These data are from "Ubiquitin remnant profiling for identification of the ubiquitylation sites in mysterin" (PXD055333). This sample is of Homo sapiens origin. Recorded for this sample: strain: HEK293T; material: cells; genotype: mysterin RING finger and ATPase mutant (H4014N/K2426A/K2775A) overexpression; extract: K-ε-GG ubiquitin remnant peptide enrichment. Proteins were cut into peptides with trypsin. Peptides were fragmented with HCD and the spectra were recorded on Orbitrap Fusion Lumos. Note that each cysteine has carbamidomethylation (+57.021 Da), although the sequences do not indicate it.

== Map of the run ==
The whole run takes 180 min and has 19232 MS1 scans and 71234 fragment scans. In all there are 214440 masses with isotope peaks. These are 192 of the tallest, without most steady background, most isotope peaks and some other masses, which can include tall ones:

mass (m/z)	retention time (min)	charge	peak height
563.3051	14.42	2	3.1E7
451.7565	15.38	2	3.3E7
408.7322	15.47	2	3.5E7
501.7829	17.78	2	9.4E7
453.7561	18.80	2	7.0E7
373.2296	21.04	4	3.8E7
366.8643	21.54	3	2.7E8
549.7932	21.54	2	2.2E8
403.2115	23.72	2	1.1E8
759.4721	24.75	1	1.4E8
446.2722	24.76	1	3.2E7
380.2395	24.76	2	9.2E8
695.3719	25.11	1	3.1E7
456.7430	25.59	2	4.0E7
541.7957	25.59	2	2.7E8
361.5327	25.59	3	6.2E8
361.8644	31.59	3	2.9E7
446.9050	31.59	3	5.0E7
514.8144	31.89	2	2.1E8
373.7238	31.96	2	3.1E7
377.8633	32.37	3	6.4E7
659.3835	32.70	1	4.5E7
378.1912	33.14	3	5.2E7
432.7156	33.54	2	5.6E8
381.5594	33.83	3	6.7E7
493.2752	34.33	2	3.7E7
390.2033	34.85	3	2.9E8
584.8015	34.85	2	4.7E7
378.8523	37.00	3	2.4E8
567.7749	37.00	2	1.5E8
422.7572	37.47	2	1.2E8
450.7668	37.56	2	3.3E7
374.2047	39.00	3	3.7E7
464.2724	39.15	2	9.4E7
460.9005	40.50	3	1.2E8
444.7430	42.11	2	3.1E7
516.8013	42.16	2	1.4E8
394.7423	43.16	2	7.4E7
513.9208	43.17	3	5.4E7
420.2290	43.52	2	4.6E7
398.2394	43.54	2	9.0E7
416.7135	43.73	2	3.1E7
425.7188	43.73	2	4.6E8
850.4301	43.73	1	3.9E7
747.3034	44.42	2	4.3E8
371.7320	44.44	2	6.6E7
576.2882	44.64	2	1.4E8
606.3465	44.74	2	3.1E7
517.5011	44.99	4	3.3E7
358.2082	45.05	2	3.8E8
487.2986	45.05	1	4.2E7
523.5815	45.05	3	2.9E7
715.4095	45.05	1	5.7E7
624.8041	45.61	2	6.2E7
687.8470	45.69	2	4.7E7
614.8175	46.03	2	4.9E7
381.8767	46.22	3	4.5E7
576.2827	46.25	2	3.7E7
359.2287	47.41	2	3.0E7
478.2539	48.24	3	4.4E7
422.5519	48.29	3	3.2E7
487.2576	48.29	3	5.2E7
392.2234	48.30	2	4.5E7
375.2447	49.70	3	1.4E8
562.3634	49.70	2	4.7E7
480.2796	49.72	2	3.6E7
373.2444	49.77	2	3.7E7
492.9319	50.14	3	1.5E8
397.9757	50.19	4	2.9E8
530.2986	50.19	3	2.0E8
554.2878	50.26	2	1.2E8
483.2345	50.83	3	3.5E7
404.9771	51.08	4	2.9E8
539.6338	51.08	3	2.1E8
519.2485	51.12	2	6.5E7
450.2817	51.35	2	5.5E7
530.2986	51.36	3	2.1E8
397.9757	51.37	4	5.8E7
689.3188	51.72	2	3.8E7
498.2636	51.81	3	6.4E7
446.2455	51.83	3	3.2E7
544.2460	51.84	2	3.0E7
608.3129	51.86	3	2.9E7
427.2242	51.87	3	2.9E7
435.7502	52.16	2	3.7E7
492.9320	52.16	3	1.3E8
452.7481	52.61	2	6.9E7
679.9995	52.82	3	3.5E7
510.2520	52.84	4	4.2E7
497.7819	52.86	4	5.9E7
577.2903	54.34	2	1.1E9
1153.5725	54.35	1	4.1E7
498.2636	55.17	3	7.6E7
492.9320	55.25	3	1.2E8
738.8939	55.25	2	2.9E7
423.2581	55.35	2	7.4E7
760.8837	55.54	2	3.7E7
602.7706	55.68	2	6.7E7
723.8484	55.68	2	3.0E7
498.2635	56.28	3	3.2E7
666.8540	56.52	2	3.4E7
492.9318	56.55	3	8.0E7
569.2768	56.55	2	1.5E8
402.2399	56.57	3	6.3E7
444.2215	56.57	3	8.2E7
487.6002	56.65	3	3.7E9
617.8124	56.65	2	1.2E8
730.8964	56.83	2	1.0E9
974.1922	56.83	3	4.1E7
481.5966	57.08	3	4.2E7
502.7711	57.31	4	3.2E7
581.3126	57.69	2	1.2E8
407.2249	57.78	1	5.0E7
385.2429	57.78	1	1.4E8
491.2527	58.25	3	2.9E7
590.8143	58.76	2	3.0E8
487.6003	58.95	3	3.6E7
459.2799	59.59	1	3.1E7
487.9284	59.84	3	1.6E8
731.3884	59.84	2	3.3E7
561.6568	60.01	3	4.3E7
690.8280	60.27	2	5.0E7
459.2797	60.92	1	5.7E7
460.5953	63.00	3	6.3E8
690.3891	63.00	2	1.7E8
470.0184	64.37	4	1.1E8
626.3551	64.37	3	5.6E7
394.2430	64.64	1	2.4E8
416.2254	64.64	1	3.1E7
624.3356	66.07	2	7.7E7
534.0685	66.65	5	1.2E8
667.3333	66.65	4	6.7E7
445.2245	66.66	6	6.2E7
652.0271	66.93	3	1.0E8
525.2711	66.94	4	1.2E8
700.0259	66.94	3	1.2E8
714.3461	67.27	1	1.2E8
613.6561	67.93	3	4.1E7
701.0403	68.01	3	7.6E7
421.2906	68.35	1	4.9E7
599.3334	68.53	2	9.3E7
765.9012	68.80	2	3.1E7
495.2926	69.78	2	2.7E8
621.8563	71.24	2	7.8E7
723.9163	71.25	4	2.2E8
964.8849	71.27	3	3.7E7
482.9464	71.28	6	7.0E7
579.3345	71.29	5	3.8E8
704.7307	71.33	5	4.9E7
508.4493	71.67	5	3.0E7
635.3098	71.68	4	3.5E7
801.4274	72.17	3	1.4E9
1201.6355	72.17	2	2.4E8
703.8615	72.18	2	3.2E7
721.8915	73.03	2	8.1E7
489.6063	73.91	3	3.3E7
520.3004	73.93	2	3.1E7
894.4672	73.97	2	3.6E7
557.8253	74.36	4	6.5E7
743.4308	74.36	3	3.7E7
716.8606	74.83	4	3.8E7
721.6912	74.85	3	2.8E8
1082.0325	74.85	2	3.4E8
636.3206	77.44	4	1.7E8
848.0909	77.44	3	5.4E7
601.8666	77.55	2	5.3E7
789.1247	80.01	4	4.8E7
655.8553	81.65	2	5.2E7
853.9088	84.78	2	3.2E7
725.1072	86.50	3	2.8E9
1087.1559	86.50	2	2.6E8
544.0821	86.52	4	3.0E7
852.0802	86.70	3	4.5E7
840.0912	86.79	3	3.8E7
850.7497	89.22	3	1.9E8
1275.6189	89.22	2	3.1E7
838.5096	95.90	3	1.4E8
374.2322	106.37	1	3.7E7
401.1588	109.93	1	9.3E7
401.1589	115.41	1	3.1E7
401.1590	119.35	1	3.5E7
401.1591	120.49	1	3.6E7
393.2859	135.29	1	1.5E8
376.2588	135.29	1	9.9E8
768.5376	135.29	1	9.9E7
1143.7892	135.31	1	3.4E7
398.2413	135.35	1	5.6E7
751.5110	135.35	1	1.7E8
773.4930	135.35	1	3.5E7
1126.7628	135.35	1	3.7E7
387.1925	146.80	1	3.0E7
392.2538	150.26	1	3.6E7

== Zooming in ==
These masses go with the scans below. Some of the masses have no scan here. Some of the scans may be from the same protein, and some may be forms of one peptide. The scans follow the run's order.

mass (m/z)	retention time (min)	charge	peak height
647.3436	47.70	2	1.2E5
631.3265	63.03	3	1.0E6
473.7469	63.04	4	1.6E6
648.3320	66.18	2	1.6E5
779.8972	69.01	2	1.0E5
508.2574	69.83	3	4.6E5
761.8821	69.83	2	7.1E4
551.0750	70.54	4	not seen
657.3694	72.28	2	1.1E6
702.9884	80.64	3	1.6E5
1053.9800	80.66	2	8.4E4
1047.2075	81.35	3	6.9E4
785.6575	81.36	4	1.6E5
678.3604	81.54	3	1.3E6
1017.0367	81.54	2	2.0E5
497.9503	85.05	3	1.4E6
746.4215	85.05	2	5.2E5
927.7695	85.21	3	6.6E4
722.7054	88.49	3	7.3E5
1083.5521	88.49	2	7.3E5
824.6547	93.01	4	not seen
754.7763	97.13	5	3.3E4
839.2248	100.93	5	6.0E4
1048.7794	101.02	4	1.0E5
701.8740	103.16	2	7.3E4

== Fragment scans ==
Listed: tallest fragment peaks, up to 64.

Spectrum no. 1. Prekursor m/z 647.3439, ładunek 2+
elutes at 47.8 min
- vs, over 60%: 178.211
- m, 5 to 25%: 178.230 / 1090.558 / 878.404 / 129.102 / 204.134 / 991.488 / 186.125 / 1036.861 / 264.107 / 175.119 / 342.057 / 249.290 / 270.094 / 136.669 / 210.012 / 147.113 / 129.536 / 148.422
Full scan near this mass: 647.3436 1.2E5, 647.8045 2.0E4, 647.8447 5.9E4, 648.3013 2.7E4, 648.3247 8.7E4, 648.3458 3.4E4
Peaks accounted for:
  129.102 y1-H2O+
  147.113 y1+
  186.125 y2-H2O+
  204.134 y2+
  878.404 b7+
  991.488 b8+
  1090.558 b9+
Proposed peptides:
1) SRYEQVDLVGK (0.90)

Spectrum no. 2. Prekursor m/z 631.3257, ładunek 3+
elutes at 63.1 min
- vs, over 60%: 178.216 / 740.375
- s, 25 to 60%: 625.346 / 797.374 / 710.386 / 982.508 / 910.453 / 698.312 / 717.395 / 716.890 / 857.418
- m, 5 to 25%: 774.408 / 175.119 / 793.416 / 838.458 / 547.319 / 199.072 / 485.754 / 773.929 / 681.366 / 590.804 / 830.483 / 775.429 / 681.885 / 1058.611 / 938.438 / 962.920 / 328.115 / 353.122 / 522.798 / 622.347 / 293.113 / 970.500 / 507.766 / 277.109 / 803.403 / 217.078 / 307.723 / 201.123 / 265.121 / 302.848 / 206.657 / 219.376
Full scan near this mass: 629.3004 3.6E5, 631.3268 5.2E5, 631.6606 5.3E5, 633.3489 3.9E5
Peaks accounted for:
  175.119 y1+
  625.346 y5+
  698.312 b7+
  740.375 y6+
  774.408 y12++
  797.374 b8+
  910.453 b9+
  982.508 y7+
Proposed peptides:
1) ATATHTDVLK(gg)DGFVFR (0.90)

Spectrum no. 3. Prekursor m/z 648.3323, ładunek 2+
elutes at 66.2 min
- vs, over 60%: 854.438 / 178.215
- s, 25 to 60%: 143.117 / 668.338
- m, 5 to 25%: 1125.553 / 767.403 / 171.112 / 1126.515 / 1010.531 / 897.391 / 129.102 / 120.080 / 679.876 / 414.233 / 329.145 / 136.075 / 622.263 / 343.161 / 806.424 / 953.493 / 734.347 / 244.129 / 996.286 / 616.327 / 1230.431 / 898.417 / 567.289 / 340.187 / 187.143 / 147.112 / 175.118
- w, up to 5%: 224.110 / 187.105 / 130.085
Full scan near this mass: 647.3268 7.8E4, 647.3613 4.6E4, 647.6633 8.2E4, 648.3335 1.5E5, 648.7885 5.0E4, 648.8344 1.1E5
Peaks accounted for:
  120.080 F immonium
  143.117 a2+
  171.112 b2+
  175.118 y1+
  244.129 internal GVS
  343.161 b4+
  567.289 y5+
  668.338 y6+
  767.403 y7+
  854.438 y8+
  953.493 y9+
  1010.531 y10+
  1125.553 y11+
Proposed peptides:
1) GIDGVSVTSFSAR (0.99)

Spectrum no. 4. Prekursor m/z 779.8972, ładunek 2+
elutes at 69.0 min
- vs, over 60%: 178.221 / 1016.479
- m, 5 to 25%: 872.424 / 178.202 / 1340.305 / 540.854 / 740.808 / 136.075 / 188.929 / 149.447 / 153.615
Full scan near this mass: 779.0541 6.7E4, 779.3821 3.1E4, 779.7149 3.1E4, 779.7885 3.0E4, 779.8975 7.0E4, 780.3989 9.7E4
Peaks accounted for: nothing assigned
Proposed peptides: unidentified

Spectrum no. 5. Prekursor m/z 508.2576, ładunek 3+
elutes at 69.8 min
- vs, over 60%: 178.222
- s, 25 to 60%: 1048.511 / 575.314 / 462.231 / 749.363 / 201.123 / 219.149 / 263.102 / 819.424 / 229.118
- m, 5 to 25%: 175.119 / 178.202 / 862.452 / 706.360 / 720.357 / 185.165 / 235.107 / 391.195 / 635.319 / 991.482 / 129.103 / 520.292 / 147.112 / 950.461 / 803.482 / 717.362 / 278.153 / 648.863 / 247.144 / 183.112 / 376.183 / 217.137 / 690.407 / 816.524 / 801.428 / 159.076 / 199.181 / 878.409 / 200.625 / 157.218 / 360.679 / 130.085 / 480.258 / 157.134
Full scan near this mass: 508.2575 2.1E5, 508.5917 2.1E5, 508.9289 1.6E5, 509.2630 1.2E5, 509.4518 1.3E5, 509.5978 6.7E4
Peaks accounted for:
  129.103 y1-H2O+
  130.085 y1-NH3+
  147.112 y1+
  201.123 a2+
  229.118 b2+
  278.153 y2+
  376.183 b3+
  520.292 y3+
  635.319 y4+
  749.363 y5+
  862.452 y6+
  991.482 y7+
  1048.511 y8+
Proposed peptides:
1) IDFVGELNDK(gg)MK (0.99)
Probably mixed in: TDKVFEVMLATDR, 3+, precursor 508.93. Ions: y1+ 175.119, y3+ 391.195, y4+ 462.231, y5+ 575.314, y6+ 706.360, b6+ 720.357, b7+ 819.424, b8+ 950.461

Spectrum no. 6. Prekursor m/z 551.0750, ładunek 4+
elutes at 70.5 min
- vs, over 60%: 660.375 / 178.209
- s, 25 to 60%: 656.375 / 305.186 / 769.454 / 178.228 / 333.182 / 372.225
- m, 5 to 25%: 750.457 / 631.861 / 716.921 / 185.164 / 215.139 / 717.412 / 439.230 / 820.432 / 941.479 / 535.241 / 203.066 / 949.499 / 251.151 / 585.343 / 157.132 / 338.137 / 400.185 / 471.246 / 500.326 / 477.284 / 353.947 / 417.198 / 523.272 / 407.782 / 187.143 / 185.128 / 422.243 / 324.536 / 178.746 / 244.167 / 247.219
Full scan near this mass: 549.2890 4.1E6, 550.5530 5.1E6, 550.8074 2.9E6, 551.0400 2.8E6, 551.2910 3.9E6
Peaks accounted for:
  157.132 internal LA-CO
  185.128 internal LA
  251.151 internal IH
  372.225 y4+
  400.185 internal GVDQ
  500.326 y5+
  585.343 b5+
  631.861 y12++
  656.375 b6+
  660.375 y13++
  716.921 y14++
  717.412 b14-H2O++
  750.457 y7+
  769.454 b7+
Proposed peptides:
1) SK(gg)LAAAILGGVDQIHIKPGAK (0.90)

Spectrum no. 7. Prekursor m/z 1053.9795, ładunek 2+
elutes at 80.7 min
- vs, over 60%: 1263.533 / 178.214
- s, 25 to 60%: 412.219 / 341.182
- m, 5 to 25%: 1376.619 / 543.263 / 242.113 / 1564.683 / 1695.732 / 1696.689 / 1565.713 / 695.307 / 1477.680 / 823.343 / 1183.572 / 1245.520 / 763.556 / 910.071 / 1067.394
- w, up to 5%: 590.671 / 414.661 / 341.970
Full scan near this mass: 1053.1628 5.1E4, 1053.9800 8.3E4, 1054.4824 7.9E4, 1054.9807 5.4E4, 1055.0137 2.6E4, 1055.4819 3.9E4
Peaks accounted for:
  242.113 b2+
  341.182 b3+
  412.219 b4+
  543.263 b5+
  823.343 y7+
  1245.520 y11-H2O+
  1263.533 y11+
  1376.619 y12+
  1695.732 y15+
Proposed peptides:
1) (ac)-AQVAMSTLPVEDEESSESR (0.99)

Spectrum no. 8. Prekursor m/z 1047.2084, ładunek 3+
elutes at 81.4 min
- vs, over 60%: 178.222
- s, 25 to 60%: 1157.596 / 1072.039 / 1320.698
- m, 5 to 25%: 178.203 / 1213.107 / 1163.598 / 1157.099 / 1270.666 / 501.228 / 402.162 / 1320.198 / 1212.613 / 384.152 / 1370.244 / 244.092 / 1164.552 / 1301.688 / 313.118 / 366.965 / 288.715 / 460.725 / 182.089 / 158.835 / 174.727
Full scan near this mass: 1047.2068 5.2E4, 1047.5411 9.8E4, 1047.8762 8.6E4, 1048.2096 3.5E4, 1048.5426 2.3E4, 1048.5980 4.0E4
Peaks accounted for:
  244.092 b2+
  313.118 b3-H2O+
  384.152 b4-H2O+
  402.162 b4+
  501.228 b5+
  1072.039 y18++
  1157.099 y20++
  1157.596 y20++ isotope
  1163.598 y10+
  1212.613 y21-NH3++
  1213.107 y21-NH3++ isotope
  1270.666 y22++
  1320.198 y23++
  1320.698 y23++ isotope
Proposed peptides:
1) DQSAVVVQGLPEGVAFK(gg)HPENYDLATLK (0.90)

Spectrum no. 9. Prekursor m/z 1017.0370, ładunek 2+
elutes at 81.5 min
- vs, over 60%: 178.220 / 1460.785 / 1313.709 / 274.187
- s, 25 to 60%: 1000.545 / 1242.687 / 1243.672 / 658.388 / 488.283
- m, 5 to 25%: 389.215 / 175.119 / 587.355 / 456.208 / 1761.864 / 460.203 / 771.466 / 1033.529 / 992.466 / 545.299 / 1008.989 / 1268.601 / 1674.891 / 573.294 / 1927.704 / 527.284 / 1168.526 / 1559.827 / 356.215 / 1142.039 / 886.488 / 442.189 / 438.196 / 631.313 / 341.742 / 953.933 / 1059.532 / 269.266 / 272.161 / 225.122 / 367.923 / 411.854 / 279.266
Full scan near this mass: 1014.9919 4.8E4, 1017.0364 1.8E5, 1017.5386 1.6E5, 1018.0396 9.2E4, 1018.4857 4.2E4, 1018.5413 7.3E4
Peaks accounted for:
  175.119 y1+
  272.161 b3+
  274.187 y2+
  389.215 y3+
  456.208 b5-H2O+
  488.283 y4+
  573.294 b6+
  587.355 y5+
  658.388 y6+
  771.466 y7+
  886.488 y8+
  1000.545 y9+
  1033.529 b9+
  1242.687 y10+
  1313.709 y11+
  1460.785 y12+
  1674.891 y14+
Proposed peptides:
1) TGISDVFAK(gg)NDLAVVDVR (0.99)

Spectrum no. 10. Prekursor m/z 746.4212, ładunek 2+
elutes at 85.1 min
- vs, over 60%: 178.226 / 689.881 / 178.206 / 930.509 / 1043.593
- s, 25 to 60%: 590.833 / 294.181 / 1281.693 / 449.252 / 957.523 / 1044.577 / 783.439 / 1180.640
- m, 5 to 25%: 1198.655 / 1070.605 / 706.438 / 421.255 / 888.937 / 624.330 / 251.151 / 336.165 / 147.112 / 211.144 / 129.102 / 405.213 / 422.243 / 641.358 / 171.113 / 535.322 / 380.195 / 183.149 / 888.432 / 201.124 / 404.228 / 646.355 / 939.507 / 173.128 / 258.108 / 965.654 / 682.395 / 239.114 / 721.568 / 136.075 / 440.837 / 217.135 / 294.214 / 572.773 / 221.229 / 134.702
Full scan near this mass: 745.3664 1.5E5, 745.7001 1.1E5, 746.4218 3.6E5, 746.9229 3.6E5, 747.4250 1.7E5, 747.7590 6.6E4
Peaks accounted for:
  129.102 y1-H2O+
  147.112 y1+
  183.149 a2+
  211.144 b2+
  239.114 internal TH
  251.151 internal HL
  294.181 y2+
  336.165 internal PTH
  404.228 y3-H2O+
  405.213 y3-NH3+
  421.255 a4+
  422.243 y3+
  449.252 b4+
  535.322 y4+
  590.833 y9++
  641.358 y10++
  682.395 y5+
  689.881 y11++
  783.439 y6+
  930.509 y7+
  939.507 b8-H2O+
  957.523 b8+
  1043.593 y8+
  1070.605 b9+
  1180.640 y9+
  1198.655 b10+
  1281.693 y10+
Proposed peptides:
1) IPTHLFTFIQFK (0.99)

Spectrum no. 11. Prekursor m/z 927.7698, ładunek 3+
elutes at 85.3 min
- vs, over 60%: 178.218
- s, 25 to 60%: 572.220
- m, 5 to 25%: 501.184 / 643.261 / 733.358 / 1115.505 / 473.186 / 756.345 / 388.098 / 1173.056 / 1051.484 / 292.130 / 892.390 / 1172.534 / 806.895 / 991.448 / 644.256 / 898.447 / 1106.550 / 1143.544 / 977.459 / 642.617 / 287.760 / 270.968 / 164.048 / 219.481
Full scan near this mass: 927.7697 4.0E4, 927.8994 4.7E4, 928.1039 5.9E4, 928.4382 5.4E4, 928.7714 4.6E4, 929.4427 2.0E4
Peaks accounted for:
  292.130 b3+
  892.390 y6+
  977.459 y16++
  1115.505 y18++
Proposed peptides:
1) GYAFIEFASFEDAKEALNSCNK(gg)R (0.50)
2) GYAFIEFASFEDAK(gg)EALNSCNKR (0.10)
Too few site-determining ions to place the modification firmly.

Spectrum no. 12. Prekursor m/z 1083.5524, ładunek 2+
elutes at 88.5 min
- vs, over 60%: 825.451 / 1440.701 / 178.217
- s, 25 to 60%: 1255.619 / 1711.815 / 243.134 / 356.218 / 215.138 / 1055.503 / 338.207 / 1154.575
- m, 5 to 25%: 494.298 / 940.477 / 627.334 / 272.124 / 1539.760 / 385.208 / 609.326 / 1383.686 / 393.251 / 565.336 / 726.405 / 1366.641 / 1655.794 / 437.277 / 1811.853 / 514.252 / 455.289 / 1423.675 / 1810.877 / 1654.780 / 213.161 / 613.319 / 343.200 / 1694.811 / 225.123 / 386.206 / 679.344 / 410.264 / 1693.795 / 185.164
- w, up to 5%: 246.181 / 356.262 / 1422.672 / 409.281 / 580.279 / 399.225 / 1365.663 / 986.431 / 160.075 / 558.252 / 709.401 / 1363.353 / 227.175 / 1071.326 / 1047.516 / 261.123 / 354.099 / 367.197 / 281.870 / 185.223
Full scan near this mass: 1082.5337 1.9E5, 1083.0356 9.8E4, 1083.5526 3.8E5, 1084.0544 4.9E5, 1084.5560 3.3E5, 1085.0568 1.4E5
Peaks accounted for:
  185.164 internal LV-CO
  213.161 internal LV
  215.138 a2+
  225.123 b2-H2O+
  227.175 internal IL
  243.134 b2+
  246.181 y2+
  261.123 internal PY
  272.124 internal VGD
  338.207 b3-H2O+
  356.218 b3+
  385.208 internal LVGD
  386.206 internal VGQT
  393.251 y3+
  437.277 b4-H2O+
  455.289 b4+
  494.298 y4+
  565.336 y5+
  580.279 internal PYATF
  609.326 b6-H2O+
  627.334 b6+
  679.344 internal PYATFV
  726.405 b7+
  825.451 y7+
  940.477 y8+
  1055.503 y9+
  1154.575 y10+
  1255.619 y11+
  1365.663 y12-H2O+
  1366.641 y12-NH3+
  1383.686 y12+
  1423.675 y13-NH3+
  1440.701 y13+
  1539.760 y14+
  1654.780 y15+
  1655.794 b16-NH3+
  1693.795 y16-H2O+
  1694.811 y16-H2O+ isotope
  1711.815 y16+
  1810.877 y17+
Proposed peptides:
1) EILVGDVGQTVDDPYATFVK (0.99)

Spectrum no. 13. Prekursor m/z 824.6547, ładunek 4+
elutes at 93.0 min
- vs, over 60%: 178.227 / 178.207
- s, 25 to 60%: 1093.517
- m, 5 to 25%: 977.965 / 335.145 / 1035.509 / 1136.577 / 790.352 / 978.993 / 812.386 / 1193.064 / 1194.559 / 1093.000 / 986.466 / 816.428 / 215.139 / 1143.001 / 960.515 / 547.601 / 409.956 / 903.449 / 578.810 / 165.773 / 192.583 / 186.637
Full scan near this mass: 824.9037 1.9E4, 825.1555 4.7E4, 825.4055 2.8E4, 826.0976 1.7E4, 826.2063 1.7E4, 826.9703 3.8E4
Peaks accounted for:
  215.139 a2+
  335.145 y2+
  790.352 y6+
  903.449 y7+
  977.965 y15++
  1035.509 y16++
  1093.000 y17++
  1193.064 y19++
Proposed peptides:
1) EILVGDVGQTVDDPYATFVK(gg)MLPDKDCR (0.90)

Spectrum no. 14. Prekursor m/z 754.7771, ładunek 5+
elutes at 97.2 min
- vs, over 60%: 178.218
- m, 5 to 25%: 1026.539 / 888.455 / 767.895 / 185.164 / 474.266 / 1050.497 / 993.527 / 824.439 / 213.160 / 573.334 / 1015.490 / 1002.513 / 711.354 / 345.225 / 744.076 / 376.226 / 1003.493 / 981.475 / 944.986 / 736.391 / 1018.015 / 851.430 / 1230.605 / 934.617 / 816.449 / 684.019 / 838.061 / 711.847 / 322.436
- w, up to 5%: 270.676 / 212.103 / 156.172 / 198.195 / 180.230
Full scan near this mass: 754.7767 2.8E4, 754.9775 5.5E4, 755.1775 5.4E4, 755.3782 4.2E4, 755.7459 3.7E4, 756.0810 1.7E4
Peaks accounted for:
  185.164 a2+
  213.160 b2+
  345.225 y3+
  474.266 y4+
  573.334 y5+
  736.391 y6+
  851.430 y7+
  1050.497 y17++
Proposed peptides:
1) VLDFEHFLPMLQTVAK(gg)NKDQGTYEDYVEGLR (0.40)
2) VLDFEHFLPMLQTVAKNK(gg)DQGTYEDYVEGLR (0.20)
Too few site-determining ions to place the modification firmly.

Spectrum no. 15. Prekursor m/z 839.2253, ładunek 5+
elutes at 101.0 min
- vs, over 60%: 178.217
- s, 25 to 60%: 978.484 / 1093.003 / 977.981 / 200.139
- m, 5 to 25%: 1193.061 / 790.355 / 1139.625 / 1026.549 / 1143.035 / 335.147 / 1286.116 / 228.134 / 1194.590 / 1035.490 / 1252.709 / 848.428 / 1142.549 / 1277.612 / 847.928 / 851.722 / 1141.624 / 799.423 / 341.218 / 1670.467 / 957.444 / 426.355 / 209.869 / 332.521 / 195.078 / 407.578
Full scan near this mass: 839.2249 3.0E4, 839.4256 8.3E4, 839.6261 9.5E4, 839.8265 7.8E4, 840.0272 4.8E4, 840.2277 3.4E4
Against scan 13, the neutral mass is about 896.50 Da heavier. Recurring here: that scan's y2+, y6+, y15++, y16++, y17++ and y19++.
Peaks accounted for:
  200.139 a2+
  228.134 b2+
  335.147 y2+
  341.218 b3+
  790.355 y6+
  847.928 y13++
  848.428 y13++ isotope
  977.981 y15++
  978.484 y15++ isotope
  1026.549 b9+
  1035.490 y16++
  1093.003 y17++
  1139.625 b10+
  1142.549 y18++
  1193.061 y19++
  1252.709 b11+
Proposed peptides:
1) NIILEEGKEILVGDVGQTVDDPYATFVK(gg)MLPDKDCR (0.85)

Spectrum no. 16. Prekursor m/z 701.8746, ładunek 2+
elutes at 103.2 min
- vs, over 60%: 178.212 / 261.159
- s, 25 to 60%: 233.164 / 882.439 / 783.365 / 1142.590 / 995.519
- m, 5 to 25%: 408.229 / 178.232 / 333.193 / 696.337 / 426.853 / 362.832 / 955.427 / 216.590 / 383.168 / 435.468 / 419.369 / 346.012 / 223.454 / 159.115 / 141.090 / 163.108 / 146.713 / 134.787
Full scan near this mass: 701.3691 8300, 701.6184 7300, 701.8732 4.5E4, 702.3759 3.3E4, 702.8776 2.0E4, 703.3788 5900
Peaks accounted for:
  233.164 a2+
  261.159 b2+
  333.193 y2+
  408.229 b3+
  696.337 y5+
  783.365 y6+
  882.439 y7+
  995.519 y8+
  1142.590 y9+
Proposed peptides:
1) FLFLVSTFDWK (0.99)

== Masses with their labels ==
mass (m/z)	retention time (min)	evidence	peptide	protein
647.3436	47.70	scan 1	SRYEQVDLVGK	DDX50
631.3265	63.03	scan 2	ATATHTDVLK(gg)DGFVFR	NOL6
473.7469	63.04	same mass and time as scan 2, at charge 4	ATATHTDVLK(gg)DGFVFR	NOL6
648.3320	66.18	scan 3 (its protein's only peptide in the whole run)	GIDGVSVTSFSAR	NIF3L1 (or a close relative) (rests on one peptide)
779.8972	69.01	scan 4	no label	-
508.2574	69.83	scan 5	IDFVGELNDK(gg)MK	NPEPPS (or a close relative)
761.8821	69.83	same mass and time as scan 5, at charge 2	IDFVGELNDK(gg)MK	NPEPPS (or a close relative)
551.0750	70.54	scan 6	SK(gg)LAAAILGGVDQIHIKPGAK	FBL
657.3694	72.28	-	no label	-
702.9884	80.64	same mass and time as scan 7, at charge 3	(ac)-AQVAMSTLPVEDEESSESR	GTF2I
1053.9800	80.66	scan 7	(ac)-AQVAMSTLPVEDEESSESR	GTF2I
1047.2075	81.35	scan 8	DQSAVVVQGLPEGVAFK(gg)HPENYDLATLK	GTF2I
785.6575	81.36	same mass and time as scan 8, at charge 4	DQSAVVVQGLPEGVAFK(gg)HPENYDLATLK	GTF2I
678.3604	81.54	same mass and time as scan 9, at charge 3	TGISDVFAK(gg)NDLAVVDVR	NCL
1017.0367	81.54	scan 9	TGISDVFAK(gg)NDLAVVDVR	NCL
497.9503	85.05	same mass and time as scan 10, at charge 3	IPTHLFTFIQFK	RO60
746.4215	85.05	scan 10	IPTHLFTFIQFK	RO60
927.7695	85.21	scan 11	GYAFIEFASFEDAKEALNSCNK(gg)R (only a guess)	NCL, if the peptide is right
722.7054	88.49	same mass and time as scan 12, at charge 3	EILVGDVGQTVDDPYATFVK	CFL1
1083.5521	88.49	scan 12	EILVGDVGQTVDDPYATFVK	CFL1
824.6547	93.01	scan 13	EILVGDVGQTVDDPYATFVK(gg)MLPDKDCR	CFL1
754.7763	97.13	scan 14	VLDFEHFLPMLQTVAK(gg)NKDQGTYEDYVEGLR (only a guess)	MYL6, if the peptide is right
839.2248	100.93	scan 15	NIILEEGKEILVGDVGQTVDDPYATFVK(gg)MLPDKDCR	CFL1
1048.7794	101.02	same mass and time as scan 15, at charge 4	NIILEEGKEILVGDVGQTVDDPYATFVK(gg)MLPDKDCR	CFL1
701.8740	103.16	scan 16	FLFLVSTFDWK	NOL6

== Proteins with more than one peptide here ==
- Scans 2 and 16: 2 peptides of Nucleolar protein 6 (NOL6, Q9H6R4). These scans cover residues 779-794 and 903-913 of its 1146 residues.
- Scans 7 and 8: 2 peptides of General transcription factor II-I (GTF2I, P78347). These scans cover residues 2-20 and 144-171 of its 998 residues.
- Scans 12, 13 and 15: 3 peptides of Cofilin-1 (CFL1, P23528). These scans cover residues 46-81 of its 166 residues.